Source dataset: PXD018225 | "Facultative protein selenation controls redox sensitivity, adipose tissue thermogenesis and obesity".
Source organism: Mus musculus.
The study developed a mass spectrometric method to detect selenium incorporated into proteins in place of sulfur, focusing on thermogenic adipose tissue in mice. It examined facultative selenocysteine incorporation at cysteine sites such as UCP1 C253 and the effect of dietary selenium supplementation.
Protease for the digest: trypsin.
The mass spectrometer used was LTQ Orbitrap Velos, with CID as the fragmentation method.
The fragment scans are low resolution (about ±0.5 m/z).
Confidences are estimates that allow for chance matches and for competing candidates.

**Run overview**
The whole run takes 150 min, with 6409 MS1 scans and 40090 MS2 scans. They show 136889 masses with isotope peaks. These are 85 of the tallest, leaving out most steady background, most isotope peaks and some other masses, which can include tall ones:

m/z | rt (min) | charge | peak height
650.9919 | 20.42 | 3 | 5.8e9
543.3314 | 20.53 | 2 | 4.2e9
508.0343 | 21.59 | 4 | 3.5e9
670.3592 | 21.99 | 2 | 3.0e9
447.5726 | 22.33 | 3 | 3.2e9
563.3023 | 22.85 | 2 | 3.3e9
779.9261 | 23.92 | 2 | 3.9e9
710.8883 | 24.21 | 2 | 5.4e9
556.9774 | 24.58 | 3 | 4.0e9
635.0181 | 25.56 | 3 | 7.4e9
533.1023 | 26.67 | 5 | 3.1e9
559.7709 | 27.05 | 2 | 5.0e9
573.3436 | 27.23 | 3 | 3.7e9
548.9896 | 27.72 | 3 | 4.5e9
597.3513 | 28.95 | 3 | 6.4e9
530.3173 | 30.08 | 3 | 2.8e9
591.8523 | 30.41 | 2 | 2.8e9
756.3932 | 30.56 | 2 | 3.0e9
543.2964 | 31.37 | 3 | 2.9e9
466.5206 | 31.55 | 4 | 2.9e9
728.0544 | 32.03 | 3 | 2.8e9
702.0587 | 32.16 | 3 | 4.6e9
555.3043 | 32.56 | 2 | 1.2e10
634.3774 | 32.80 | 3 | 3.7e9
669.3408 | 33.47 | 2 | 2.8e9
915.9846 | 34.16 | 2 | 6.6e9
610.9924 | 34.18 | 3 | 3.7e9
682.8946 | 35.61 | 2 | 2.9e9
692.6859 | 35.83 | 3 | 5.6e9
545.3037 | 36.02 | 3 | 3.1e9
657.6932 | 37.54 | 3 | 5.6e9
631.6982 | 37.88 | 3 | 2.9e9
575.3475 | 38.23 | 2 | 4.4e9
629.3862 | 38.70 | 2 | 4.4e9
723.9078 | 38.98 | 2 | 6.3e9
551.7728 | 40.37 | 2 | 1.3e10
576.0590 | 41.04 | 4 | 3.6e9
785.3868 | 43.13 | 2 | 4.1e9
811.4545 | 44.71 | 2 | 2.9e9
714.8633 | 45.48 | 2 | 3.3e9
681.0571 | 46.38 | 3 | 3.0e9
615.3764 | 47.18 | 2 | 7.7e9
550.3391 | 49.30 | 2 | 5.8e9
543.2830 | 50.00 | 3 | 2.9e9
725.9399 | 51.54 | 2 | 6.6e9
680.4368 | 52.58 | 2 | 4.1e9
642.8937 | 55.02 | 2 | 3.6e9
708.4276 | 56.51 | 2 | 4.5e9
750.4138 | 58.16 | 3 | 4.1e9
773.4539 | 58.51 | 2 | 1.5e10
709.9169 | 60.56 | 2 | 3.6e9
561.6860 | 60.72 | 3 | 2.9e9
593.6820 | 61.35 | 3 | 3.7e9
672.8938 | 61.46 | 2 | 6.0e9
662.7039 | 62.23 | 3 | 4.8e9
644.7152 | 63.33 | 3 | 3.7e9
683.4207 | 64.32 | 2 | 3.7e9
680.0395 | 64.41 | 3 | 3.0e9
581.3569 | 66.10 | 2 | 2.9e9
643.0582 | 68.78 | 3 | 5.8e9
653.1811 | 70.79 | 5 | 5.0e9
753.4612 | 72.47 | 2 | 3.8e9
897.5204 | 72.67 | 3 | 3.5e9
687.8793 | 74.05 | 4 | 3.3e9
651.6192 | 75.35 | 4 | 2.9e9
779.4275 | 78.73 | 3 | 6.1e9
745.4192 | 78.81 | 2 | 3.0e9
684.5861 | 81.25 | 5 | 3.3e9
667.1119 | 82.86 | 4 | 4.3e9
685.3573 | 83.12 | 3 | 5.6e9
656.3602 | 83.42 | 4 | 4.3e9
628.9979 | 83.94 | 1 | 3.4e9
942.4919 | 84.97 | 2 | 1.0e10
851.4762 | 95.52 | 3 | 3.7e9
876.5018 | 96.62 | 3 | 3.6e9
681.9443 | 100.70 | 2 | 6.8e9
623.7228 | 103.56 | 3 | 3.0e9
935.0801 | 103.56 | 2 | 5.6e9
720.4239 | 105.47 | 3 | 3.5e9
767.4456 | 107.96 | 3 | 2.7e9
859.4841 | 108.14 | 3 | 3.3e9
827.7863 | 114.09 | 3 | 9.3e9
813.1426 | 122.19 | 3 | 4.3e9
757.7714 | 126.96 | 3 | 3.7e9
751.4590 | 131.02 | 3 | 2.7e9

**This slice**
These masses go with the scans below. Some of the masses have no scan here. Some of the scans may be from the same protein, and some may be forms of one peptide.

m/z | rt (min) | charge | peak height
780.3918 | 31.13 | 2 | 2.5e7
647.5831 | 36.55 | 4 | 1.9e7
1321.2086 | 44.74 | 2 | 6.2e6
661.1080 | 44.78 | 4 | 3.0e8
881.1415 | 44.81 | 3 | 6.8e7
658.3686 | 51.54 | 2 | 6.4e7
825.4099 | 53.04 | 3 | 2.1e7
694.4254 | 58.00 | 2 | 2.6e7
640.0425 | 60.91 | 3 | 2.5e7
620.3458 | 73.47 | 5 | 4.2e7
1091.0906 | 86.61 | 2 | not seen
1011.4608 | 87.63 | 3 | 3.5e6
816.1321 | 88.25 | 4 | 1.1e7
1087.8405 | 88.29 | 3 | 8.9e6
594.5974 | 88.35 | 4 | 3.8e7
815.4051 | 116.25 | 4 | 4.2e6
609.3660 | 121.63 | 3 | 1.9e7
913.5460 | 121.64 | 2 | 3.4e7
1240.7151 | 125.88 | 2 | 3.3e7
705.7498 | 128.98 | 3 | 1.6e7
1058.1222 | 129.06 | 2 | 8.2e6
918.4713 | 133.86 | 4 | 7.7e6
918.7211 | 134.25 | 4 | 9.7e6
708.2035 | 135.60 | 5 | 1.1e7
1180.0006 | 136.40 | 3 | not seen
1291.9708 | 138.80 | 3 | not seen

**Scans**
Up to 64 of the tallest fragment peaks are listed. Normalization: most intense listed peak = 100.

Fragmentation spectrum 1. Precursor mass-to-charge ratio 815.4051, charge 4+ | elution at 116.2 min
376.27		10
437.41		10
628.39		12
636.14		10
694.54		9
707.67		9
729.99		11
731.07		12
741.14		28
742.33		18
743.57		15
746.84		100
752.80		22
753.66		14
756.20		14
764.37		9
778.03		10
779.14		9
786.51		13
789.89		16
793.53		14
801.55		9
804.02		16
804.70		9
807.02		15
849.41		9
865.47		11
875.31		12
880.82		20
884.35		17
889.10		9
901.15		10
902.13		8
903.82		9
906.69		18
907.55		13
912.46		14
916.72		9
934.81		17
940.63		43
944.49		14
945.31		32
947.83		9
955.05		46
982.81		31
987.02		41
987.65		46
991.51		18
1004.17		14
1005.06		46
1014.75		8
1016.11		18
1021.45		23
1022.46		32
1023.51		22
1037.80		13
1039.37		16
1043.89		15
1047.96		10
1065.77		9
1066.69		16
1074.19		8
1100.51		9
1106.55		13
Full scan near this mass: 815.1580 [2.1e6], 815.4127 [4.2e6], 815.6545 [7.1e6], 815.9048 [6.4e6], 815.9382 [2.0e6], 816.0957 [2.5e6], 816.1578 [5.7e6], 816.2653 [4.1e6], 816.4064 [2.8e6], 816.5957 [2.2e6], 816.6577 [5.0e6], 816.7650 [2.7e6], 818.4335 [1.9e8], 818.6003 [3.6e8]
Match: not identified

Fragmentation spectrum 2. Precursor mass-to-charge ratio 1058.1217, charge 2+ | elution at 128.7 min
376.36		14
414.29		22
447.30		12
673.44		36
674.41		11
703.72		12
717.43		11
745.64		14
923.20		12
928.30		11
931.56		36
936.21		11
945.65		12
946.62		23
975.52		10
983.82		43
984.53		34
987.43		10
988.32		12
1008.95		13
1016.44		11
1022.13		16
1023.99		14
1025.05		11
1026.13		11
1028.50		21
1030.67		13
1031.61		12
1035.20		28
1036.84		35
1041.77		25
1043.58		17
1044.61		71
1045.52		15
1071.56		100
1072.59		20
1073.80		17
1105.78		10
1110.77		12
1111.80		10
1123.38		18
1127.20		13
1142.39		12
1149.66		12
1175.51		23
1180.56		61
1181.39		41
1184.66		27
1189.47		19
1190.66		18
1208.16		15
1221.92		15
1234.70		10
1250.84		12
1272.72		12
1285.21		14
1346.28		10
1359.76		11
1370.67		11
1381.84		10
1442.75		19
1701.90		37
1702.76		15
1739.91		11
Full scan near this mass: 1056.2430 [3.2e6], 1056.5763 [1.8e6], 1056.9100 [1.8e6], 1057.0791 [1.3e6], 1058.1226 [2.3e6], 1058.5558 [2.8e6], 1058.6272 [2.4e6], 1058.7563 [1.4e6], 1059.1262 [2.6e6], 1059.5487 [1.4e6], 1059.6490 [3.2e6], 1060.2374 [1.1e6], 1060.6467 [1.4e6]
Match: [+229.1629]-ALPSFWIPSLTPEAK[+229.1629]
Confidence: 99%
Protein: Nitric oxide synthase-interacting protein (Nosip, Q9D6T0)
What each peak is:
376.36: y1
414.29: b2
447.30: y2
673.44: y4
674.41: y4 iso1
717.43: a5
931.56: b6
1044.61: b7
1045.52: b7 iso1
1071.56: y8
1072.59: y8 iso1
1184.66: y9
1370.67: y10
1442.75: b11
1701.90: y13
1702.76: y13 iso1
1739.91: b14

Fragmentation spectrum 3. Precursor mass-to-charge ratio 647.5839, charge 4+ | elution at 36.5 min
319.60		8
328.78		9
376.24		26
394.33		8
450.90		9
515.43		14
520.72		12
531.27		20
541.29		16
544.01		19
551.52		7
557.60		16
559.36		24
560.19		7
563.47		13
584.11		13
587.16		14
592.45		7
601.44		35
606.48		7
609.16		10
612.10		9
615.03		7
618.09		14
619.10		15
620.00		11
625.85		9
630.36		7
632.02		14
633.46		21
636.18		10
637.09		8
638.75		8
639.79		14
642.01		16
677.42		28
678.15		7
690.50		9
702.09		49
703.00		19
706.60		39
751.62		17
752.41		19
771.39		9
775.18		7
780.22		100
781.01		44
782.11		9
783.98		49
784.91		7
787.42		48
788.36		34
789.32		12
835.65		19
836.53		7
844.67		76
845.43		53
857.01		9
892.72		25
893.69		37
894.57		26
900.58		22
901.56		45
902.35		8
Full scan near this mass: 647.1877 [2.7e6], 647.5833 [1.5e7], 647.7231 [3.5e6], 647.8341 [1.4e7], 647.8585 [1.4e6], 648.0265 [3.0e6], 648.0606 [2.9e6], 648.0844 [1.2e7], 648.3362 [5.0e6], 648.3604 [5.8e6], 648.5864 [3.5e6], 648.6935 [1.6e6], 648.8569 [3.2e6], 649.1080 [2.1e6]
Match: [+229.1629]-QGGSPMIEGVDDAK[+229.1629]EMAHTR
Confidence: 99%
Protein: Unconventional myosin-Va (Myo5a, Q99104)
What each peak is:
541.29: b4-18
551.52: y7(2+)
559.36: b4
560.19: b4 iso1
601.44: y14(3+)
642.01: b11-18(2+)
702.09: y10(2+)
751.62: y11(2+)
780.22: y12(2+)
787.42: b6
844.67: y13(2+)
900.58: b7

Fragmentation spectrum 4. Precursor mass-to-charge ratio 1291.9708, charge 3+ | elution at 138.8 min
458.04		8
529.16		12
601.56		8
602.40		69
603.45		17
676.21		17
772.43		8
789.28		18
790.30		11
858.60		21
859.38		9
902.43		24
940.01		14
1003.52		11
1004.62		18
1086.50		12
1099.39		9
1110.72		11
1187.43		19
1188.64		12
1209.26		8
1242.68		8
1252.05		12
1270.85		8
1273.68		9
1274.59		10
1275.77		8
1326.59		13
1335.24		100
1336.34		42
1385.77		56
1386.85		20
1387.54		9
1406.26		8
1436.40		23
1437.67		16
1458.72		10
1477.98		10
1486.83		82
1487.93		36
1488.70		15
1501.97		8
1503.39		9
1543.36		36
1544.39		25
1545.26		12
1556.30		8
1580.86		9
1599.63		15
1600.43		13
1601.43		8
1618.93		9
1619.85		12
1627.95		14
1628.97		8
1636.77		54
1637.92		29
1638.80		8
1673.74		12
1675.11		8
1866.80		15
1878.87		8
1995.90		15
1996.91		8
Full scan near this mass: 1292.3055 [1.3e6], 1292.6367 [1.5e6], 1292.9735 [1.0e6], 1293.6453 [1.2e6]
Match: C[+125.0477]GDGAFLLTTTPRPVIVEPMEQFDDEDGLPEK[+229.1629]
Confidence: 90%
Protein: Paraspeckle component 1 (Pspc1, Q8R326)
What each peak is:
458.04: b4
529.16: b5
602.40: y3
603.45: y3 iso1
676.21: b6
772.43: y5
789.28: b7
790.30: b7 iso1
902.43: b8
940.01: y14(2+)
1003.52: b9
1004.62: y15(2+)
1086.50: b10-18
1110.72: y17(2+)
1187.43: b11-18
1274.59: a12
1335.24: y21(2+)
1385.77: y22(2+)
1436.40: y23(2+)
1458.72: b13
1486.83: y24(2+)
1543.36: y25(2+)
1599.63: y26(2+)
1627.95: b29-18(2+)
1636.77: b29(2+)
1673.74: y27(2+)
1866.80: b17
1878.87: y14
1995.90: b18
1996.91: b18 iso1

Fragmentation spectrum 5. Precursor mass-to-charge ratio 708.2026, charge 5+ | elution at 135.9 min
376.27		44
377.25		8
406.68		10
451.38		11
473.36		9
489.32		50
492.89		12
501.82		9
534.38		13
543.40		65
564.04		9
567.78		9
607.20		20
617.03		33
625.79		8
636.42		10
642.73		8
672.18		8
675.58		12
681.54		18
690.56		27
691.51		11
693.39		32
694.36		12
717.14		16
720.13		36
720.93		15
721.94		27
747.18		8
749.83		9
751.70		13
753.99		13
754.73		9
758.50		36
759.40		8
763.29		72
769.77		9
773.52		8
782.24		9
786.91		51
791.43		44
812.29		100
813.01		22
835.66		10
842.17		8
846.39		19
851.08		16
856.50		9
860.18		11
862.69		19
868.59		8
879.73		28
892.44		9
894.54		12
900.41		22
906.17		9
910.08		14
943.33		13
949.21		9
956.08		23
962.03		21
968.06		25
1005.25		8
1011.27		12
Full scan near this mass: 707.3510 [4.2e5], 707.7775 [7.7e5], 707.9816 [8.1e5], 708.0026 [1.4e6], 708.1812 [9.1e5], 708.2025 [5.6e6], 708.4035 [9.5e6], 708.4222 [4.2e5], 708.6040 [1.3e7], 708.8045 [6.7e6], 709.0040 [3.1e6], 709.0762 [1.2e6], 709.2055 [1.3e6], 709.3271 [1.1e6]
Match: [+229.1629]-LESLSAATTFEPLEPVK[+229.1629]DTDIQGFLK[+229.1629]
Confidence: 90%
Protein: Nuclear pore complex protein Nup93 (Nup93, Q8BJ71)
What each peak is:
376.27: y1
377.25: y1 iso1
489.32: y2
625.79: b10(2+)
636.42: y3
672.18: b4
693.39: y4
694.36: y4 iso1
720.13: y15(3+)
763.29: y16(3+)
812.29: y17(3+) or y10(2+)
860.18: b14(2+)

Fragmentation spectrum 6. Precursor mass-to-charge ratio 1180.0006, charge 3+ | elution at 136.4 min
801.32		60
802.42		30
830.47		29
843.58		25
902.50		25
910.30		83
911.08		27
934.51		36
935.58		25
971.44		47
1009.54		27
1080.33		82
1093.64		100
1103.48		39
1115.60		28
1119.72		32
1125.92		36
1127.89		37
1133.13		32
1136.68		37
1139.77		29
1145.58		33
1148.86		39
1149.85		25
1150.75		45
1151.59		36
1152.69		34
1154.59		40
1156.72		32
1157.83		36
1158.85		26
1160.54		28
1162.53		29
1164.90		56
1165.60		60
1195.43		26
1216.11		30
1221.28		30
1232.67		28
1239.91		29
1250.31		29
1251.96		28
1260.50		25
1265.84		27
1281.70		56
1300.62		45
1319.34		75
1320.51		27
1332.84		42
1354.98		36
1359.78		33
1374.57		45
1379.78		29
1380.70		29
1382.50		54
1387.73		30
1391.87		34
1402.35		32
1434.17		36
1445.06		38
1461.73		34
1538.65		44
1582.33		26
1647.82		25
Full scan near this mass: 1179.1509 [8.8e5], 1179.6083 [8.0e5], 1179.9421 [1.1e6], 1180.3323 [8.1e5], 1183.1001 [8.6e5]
Match: [+229.1629]-LESLSAATTFEPLEPVK[+229.1629]DTDIQGFLK[+229.1629] as its M+1 isotope
Confidence: 50%
Protein: Nuclear pore complex protein Nup93 (Nup93, Q8BJ71), if the peptide is right
What each peak is:
830.47: b6
934.51: y6
935.58: y6 iso1
1103.48: b9
1136.68: b17(2+)
1150.75: y8
1151.59: y8 iso1
1232.67: b10-18
1265.84: y9
1379.78: b11
1380.70: b11 iso1

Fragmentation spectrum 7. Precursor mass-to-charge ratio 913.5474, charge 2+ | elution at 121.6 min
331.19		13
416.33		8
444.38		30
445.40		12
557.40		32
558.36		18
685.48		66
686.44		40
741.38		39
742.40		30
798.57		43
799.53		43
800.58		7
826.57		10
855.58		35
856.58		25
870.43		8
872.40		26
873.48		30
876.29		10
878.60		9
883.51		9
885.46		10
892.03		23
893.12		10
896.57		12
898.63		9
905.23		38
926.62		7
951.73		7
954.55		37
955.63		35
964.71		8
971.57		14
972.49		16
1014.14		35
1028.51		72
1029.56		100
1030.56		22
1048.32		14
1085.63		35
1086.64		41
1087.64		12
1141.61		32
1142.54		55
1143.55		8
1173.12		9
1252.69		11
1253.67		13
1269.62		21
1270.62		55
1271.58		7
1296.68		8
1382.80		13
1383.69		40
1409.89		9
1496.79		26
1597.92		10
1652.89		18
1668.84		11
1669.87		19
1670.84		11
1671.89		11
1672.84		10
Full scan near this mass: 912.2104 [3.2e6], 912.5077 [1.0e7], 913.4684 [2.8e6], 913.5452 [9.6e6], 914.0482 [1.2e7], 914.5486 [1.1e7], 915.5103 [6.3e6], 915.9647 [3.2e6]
Match: [+229.1629]-TLLQIGVMPLLNER
Confidence: 99%
Protein: Phospholipid transfer protein (Pltp, P55065)
What each peak is:
331.19: b1
416.33: a2
444.38: b2
445.40: b2 iso1
557.40: b3
685.48: b4
741.38: y6
798.57: b5
855.58: b6
856.58: b6 iso1
872.40: y7
926.62: a7
954.55: b7
971.57: y8
1028.51: y9
1085.63: b8
1141.61: y10
1252.69: y11-17
1269.62: y11
1382.80: y12

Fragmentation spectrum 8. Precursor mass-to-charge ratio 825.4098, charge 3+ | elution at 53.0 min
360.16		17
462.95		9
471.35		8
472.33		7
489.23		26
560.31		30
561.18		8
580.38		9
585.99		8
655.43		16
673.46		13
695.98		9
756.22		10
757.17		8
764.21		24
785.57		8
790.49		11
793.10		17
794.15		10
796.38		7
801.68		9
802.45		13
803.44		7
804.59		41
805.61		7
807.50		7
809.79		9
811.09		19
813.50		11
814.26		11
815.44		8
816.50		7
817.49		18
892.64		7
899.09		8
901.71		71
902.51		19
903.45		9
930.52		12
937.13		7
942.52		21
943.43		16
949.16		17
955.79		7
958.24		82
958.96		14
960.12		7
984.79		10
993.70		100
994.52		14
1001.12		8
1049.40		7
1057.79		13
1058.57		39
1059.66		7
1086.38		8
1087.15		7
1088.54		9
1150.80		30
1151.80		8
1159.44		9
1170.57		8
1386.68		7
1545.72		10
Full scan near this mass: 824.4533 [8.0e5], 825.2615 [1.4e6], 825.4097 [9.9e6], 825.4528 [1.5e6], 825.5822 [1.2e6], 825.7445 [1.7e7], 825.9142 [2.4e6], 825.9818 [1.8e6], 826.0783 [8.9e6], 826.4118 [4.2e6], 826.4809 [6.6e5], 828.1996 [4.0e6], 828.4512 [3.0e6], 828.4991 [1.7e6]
Match: [+229.1629]-QPTVTSVC[+125.0477]SESAQELAEGQR
Confidence: 99%
Protein: PDZ and LIM domain protein 5 (Pdlim5, Q8CI51)
What each peak is:
360.16: y3
471.35: y4-18
489.23: y4
560.31: y5
561.18: y5 iso1
585.99: b8(2+)
655.43: b4
673.46: y6
802.45: y7
803.44: y7 iso1
807.50: y14-18(2+)
892.64: b14-18(2+)
901.71: b14(2+)
930.52: y8
942.52: b7
943.43: b7 iso1
949.16: b15-18(2+)
958.24: b15(2+)
993.70: b16(2+)
1088.54: y10
1150.80: b19(2+)
1170.57: b8
1386.68: b10

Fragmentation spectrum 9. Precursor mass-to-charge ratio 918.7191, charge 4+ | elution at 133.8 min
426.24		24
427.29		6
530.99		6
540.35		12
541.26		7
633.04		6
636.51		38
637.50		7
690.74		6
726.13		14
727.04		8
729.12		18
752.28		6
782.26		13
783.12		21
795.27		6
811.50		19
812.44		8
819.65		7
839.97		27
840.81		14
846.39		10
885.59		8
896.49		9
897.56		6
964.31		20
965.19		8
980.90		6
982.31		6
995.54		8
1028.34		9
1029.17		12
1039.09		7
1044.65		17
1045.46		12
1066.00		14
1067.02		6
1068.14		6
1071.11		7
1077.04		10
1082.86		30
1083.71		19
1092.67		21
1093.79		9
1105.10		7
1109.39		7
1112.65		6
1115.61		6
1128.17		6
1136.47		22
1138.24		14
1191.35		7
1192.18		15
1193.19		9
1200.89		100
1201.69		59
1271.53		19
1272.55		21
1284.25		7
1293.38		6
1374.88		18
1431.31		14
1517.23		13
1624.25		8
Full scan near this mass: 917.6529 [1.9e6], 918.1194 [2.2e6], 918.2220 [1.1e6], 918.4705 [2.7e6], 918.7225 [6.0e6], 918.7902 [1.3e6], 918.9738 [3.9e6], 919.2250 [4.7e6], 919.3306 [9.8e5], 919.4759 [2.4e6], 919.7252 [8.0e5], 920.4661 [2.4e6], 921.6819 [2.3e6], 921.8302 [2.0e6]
Match: [+229.1629]-ILHTLLASGEDALDFTQ[+0.9840]ESEPSYIGDVNPPGR
Confidence: 55%
Could also be: [+229.1629]-ILHTLLASGEDALDFTQESEPSYIGDVNPPGR as its M+1 isotope, probability 25%
The 1 Da shift has two readings: isotope or deamidation.
Protein: Nuclear pore complex protein Nup93 (Nup93, Q8BJ71), if the peptide is right
What each peak is, assuming the first:
426.24: y4
427.29: y4 iso1
540.35: y5
633.04: b10(2+)
636.51: y12(2+)
690.74: b11(2+)
726.13: b12(2+)
811.50: y8
812.44: y8 iso1
839.97: b14(2+)
964.31: b16(2+)
1028.34: b17(2+)
1136.47: b19(2+)
1138.24: y21-18(2+)
1192.18: b20-18(2+)
1200.89: b20(2+)
1271.53: y12
1284.25: b22-18(2+)
1293.38: b22(2+)
1374.88: b23(2+)
1431.31: b24(2+)
1517.23: b26(2+)
1624.25: b28(2+)

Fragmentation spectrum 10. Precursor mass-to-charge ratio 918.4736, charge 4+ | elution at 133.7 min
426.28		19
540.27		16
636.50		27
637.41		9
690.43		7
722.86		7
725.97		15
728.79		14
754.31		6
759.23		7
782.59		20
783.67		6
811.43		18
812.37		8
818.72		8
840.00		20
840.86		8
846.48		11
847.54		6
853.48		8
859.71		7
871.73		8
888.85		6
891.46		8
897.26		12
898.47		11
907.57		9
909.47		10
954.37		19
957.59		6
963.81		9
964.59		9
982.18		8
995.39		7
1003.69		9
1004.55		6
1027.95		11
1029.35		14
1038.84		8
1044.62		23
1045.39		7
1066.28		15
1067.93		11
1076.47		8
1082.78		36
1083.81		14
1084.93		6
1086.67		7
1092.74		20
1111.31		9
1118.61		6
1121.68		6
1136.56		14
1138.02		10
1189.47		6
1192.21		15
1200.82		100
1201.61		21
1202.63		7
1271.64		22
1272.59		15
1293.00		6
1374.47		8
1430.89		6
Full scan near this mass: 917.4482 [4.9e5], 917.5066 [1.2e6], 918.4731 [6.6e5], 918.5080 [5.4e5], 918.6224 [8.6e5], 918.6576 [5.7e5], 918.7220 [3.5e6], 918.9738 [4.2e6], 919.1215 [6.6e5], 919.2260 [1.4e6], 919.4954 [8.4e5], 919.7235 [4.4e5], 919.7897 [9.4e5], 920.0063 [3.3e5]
Match: [+229.1629]-ILHTLLASGEDALDFTQESEPSYIGDVNPPGR
Confidence: 90%
Protein: Nuclear pore complex protein Nup93 (Nup93, Q8BJ71)
What each peak is:
426.28: y4
540.27: y5
636.50: y12(2+)
690.43: b11(2+)
725.97: b12(2+)
754.31: y7
782.59: b13(2+)
811.43: y8
812.37: y8 iso1
840.00: b14(2+)
907.57: y9-17
1027.95: b17(2+)
1092.74: b18(2+)
1111.31: y20(2+)
1136.56: b19(2+)
1200.82: b20(2+)
1271.64: y12
1272.59: y12 iso1
1293.00: b22(2+)
1374.47: b23(2+)
1430.89: b24(2+)

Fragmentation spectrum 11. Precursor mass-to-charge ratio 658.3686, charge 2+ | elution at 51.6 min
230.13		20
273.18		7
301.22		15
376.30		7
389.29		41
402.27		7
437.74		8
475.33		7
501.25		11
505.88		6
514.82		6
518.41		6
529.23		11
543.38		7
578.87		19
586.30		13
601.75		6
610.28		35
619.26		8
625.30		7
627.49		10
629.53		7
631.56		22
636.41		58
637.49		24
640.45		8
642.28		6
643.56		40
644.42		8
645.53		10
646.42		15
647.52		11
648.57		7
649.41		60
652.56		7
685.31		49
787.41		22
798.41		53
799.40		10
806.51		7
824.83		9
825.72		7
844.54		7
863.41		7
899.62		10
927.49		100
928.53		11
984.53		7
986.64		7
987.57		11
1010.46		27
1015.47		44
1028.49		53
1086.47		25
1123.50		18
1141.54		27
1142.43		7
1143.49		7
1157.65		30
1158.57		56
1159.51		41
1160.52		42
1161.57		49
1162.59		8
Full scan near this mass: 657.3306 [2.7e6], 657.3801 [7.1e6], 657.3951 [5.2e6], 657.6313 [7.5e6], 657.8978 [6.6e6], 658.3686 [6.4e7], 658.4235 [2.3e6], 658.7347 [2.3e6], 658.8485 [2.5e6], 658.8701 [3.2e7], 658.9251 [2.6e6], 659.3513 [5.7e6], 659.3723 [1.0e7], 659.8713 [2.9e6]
Match: [+229.1629]-AC[+125.0477]GVLETIR
Confidence: 99%
Protein: Unconventional myosin-Va (Myo5a, Q99104) (or a close relative)
What each peak is:
273.18: a1
301.22: b1
389.29: y3
501.25: a2
529.23: b2
586.30: b3
649.41: parent-18(2+)
685.31: b4
787.41: y7
798.41: b5
799.40: b5 iso1
927.49: b6
928.53: b6 iso1
1010.46: b7-18
1015.47: y8
1028.49: b7
1123.50: b8-18
1141.54: b8
1142.43: b8 iso1

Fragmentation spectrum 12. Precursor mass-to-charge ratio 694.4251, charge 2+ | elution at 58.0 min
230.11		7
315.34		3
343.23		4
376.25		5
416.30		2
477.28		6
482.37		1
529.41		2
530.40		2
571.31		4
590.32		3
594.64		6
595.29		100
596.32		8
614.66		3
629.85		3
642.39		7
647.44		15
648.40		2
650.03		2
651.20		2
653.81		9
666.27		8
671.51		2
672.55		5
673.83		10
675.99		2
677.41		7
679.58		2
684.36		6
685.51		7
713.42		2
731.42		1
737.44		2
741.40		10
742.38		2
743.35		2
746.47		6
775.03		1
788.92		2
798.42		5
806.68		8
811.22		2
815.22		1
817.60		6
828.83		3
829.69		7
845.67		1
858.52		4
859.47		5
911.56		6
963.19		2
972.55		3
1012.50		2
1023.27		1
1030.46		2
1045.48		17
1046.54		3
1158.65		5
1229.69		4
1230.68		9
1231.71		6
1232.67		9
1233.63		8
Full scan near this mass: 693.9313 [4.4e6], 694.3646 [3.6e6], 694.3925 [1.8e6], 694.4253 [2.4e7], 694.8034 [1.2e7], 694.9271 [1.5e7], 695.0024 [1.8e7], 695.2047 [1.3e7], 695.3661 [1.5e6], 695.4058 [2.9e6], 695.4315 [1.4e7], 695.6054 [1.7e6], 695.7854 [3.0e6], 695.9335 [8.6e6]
Match: [+229.1629]-IC[+125.0477]AVGITK[+229.1629]
Confidence: 99%
Protein: Exportin-2 (Cse1l, Q9ERK4)
What each peak is:
343.23: b1
376.25: y1
477.28: y2
571.31: b2
590.32: y3
642.39: b3
647.44: y4
648.40: y4 iso1
685.51: parent-18(2+)
741.40: b4
742.38: b4 iso1
746.47: y5
798.42: b5
817.60: y6
911.56: b6
1012.50: b7
1045.48: y7
1046.54: y7 iso1

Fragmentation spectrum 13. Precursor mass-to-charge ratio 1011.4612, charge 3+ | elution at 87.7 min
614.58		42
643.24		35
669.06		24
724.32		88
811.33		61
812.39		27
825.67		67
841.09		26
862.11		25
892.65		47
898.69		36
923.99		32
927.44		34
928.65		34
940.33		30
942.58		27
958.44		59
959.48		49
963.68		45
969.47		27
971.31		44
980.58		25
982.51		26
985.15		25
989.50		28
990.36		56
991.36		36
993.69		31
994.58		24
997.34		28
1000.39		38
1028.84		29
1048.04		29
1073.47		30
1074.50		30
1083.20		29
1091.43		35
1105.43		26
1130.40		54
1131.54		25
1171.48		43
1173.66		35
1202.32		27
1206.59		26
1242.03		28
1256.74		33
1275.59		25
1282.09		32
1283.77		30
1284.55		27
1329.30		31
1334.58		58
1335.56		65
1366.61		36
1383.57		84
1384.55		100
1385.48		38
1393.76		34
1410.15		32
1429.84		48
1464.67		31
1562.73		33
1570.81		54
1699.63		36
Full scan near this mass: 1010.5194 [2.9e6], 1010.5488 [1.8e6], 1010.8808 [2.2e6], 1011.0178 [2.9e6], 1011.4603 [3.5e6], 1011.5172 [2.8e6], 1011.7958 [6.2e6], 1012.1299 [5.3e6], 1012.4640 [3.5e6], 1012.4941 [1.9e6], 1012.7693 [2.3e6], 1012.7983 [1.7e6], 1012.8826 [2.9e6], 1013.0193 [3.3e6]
Match: [+229.1629]-FYEEEENGGVWEGFGDFSPTDVHR
Confidence: 90%
Protein: Nuclear factor NF-kappa-B p105 subunit (Nfkb1, P25799)
What each peak is:
724.32: y6
811.33: y7
812.39: y7 iso1
825.67: y14(2+)
841.09: b12-18(2+)
927.44: b5
958.44: y8
980.58: b15(2+)
1028.84: b16-18(2+)
1073.47: y9
1130.40: y10
1131.54: y10 iso1
1334.58: y12
1383.57: b10
1429.84: b23(2+)

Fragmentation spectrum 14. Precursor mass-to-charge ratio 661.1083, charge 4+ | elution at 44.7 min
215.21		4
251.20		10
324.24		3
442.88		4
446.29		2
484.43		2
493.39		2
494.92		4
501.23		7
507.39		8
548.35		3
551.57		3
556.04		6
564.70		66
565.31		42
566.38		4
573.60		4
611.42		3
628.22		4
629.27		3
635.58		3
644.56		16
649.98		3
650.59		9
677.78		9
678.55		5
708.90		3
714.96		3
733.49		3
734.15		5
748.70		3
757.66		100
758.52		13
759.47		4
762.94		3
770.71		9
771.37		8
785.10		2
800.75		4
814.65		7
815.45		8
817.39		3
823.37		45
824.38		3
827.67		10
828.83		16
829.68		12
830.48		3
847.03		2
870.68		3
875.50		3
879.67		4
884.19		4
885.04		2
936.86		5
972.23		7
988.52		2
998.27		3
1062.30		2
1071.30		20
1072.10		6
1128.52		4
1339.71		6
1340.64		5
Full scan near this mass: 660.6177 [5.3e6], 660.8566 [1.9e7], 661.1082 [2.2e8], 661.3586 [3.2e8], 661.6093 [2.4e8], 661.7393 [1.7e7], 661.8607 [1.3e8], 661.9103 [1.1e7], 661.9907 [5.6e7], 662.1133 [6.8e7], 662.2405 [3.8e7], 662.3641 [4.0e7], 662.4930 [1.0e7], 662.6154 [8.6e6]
Match: [+229.1629]-RDPTANEDPEWILVEK[+229.1629]DR
Confidence: 99%
Protein: Reticulocalbin-2 (Rcn2, Q8BP92)
What each peak is:
251.20: b2(2+)
324.24: y3(2+)
442.88: b6(2+)
494.92: y6(2+)
501.23: b2
507.39: b7(2+)
564.70: b8(2+)
644.56: y8(2+)
677.78: b10(2+)
757.66: y10(2+)
770.71: b11(2+) or b5
823.37: b17(3+)
827.67: b12(2+)
875.50: y5
879.67: y12(2+)
972.23: y14(2+)
988.52: y6
998.27: b15(2+)
1071.30: y16(2+)

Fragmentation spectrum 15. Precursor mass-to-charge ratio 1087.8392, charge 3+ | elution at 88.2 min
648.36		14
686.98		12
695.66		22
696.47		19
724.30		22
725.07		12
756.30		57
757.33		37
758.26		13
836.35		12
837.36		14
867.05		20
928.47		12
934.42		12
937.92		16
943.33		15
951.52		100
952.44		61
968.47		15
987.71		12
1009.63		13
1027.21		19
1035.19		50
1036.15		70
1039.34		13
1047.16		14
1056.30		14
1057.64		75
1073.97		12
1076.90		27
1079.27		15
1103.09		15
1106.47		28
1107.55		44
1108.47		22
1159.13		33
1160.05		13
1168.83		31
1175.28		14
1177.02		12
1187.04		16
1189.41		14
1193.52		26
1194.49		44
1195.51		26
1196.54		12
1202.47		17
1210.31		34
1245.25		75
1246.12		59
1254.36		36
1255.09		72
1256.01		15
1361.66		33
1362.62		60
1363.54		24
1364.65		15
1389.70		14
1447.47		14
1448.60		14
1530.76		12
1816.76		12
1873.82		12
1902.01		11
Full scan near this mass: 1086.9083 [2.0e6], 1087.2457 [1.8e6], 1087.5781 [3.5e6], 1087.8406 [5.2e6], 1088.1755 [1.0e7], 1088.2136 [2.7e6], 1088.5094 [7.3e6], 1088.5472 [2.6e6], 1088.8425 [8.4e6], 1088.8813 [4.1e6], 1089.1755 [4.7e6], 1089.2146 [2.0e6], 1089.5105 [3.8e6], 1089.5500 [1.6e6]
Match: [+229.1629]-GAINMGDAFSPAPAGTQGPPPMMGMNMNNR
Confidence: 90%
Protein: Paraspeckle component 1 (Pspc1, Q8R326)
What each peak is:
648.36: y5
836.35: y7
867.05: y16(2+)
1035.19: y20(2+)
1106.47: b9
1193.52: b10
1245.25: y24(2+)
1361.66: b12
1389.70: y12

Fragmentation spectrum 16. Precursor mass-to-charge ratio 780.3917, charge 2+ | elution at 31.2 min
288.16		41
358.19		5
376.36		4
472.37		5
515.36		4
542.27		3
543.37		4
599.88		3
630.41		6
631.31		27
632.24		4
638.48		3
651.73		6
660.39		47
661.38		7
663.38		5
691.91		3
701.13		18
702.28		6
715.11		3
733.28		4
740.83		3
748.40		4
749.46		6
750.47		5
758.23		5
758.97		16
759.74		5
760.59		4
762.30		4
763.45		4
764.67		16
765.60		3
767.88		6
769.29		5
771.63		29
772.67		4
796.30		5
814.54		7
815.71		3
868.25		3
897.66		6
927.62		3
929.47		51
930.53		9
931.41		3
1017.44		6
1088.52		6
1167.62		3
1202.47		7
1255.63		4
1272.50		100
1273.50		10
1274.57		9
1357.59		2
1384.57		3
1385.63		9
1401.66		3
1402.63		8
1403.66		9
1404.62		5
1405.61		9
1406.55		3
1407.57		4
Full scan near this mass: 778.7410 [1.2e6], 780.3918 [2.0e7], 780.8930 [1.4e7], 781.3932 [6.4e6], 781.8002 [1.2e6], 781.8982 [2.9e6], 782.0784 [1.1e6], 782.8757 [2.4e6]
Match: [+229.1629]-QNASALDC[+125.0477]DLR
Confidence: 99%
Protein: Coiled-coil domain-containing protein 102A (Ccdc102a, Q3TMW1)
What each peak is:
288.16: y2
358.19: b1
472.37: b2
515.36: a3
543.37: b3
630.41: b4
631.31: y4
632.24: y4 iso1
771.63: parent-18(2+)
814.54: b6
815.71: b6 iso1
929.47: b7
1017.44: y8
1088.52: y9
1202.47: y10
1272.50: b9
1273.50: b9 iso1
1357.59: a10
1385.63: b10

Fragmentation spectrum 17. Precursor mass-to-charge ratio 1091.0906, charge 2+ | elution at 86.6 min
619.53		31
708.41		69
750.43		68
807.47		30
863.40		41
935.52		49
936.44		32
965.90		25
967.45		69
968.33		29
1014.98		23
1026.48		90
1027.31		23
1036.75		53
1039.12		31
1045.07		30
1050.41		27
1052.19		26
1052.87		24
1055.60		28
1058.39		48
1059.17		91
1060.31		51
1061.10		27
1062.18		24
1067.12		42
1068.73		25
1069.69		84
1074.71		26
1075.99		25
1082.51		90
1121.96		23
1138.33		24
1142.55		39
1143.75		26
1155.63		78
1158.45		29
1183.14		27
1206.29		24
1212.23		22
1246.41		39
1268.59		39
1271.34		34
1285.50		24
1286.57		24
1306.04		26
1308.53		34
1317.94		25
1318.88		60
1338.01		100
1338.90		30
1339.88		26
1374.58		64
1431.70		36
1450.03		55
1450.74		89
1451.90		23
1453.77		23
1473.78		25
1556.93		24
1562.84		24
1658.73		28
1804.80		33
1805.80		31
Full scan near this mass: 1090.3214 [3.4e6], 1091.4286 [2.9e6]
Match: [+229.1629]-FGNAMLYGYQVGQFK[+229.1629]
Confidence: 99%
Protein: Serine beta-lactamase-like protein LACTB, mitochondrial (Lactb, Q9EP89)
What each peak is:
708.41: y4
750.43: b5
807.47: y5
863.40: b6
935.52: y6
936.44: y6 iso1
1026.48: b7
1027.31: b7 iso1
1155.63: y8
1374.58: b10
1431.70: y10
1473.78: b11
1562.84: y11
1658.73: b13
1804.80: y14

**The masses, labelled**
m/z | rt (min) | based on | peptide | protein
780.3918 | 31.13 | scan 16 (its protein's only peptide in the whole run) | [+229.1629]-QNASALDC[+125.0477]DLR | Ccdc102a (rests on one peptide)
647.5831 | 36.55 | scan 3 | [+229.1629]-QGGSPMIEGVDDAK[+229.1629]EMAHTR | Myo5a
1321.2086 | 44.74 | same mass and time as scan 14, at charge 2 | [+229.1629]-RDPTANEDPEWILVEK[+229.1629]DR | Rcn2
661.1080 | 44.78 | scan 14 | [+229.1629]-RDPTANEDPEWILVEK[+229.1629]DR | Rcn2
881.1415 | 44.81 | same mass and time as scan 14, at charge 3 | [+229.1629]-RDPTANEDPEWILVEK[+229.1629]DR | Rcn2
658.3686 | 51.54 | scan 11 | [+229.1629]-AC[+125.0477]GVLETIR | Myo5a (or a close relative)
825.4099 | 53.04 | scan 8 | [+229.1629]-QPTVTSVC[+125.0477]SESAQELAEGQR | Pdlim5
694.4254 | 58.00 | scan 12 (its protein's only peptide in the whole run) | [+229.1629]-IC[+125.0477]AVGITK[+229.1629] | Cse1l (rests on one peptide)
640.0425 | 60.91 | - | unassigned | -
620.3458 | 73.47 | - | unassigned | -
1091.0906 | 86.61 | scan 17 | [+229.1629]-FGNAMLYGYQVGQFK[+229.1629] | Lactb
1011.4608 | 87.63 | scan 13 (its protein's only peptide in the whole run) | [+229.1629]-FYEEEENGGVWEGFGDFSPTDVHR | Nfkb1 (rests on one peptide)
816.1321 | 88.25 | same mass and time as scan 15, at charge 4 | [+229.1629]-GAINMGDAFSPAPAGTQGPPPMMGMNMNNR | Pspc1
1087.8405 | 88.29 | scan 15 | [+229.1629]-GAINMGDAFSPAPAGTQGPPPMMGMNMNNR | Pspc1
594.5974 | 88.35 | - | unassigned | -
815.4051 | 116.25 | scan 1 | unassigned | -
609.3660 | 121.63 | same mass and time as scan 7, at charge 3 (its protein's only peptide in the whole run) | [+229.1629]-TLLQIGVMPLLNER | Pltp (rests on one peptide)
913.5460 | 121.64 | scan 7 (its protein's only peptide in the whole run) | [+229.1629]-TLLQIGVMPLLNER | Pltp (rests on one peptide)
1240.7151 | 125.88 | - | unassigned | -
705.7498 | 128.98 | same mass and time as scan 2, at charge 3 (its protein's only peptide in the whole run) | [+229.1629]-ALPSFWIPSLTPEAK[+229.1629] | Nosip (rests on one peptide)
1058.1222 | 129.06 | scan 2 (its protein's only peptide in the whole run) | [+229.1629]-ALPSFWIPSLTPEAK[+229.1629] | Nosip (rests on one peptide)
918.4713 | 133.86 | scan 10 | [+229.1629]-ILHTLLASGEDALDFTQESEPSYIGDVNPPGR | Nup93
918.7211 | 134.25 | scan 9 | [+229.1629]-ILHTLLASGEDALDFTQ[+0.9840]ESEPSYIGDVNPPGR (uncertain) | Nup93, if the peptide is right
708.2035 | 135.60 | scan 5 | [+229.1629]-LESLSAATTFEPLEPVK[+229.1629]DTDIQGFLK[+229.1629] | Nup93
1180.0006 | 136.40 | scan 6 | [+229.1629]-LESLSAATTFEPLEPVK[+229.1629]DTDIQGFLK[+229.1629] as its M+1 isotope (uncertain) | Nup93, if the peptide is right
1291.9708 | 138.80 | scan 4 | C[+125.0477]GDGAFLLTTTPRPVIVEPMEQFDDEDGLPEK[+229.1629] | Pspc1

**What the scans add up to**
- Scans 3 and 11: 2 peptides of Unconventional myosin-Va (Myo5a, Q99104). These scans cover residues 290-309 and 683-691 of its 1853 residues. 1 of the peptides could also come from a close relative.
- Scans 4 and 15: 2 peptides of Paraspeckle component 1 (Pspc1, Q8R326). These scans cover residues 215-246 and 400-429 of its 523 residues.
- Scans 5 and 10: 2 peptides of Nuclear pore complex protein Nup93 (Nup93, Q8BJ71). These scans cover residues 78-103 and 144-175 of its 819 residues. Scans 6 and 9 may belong here too.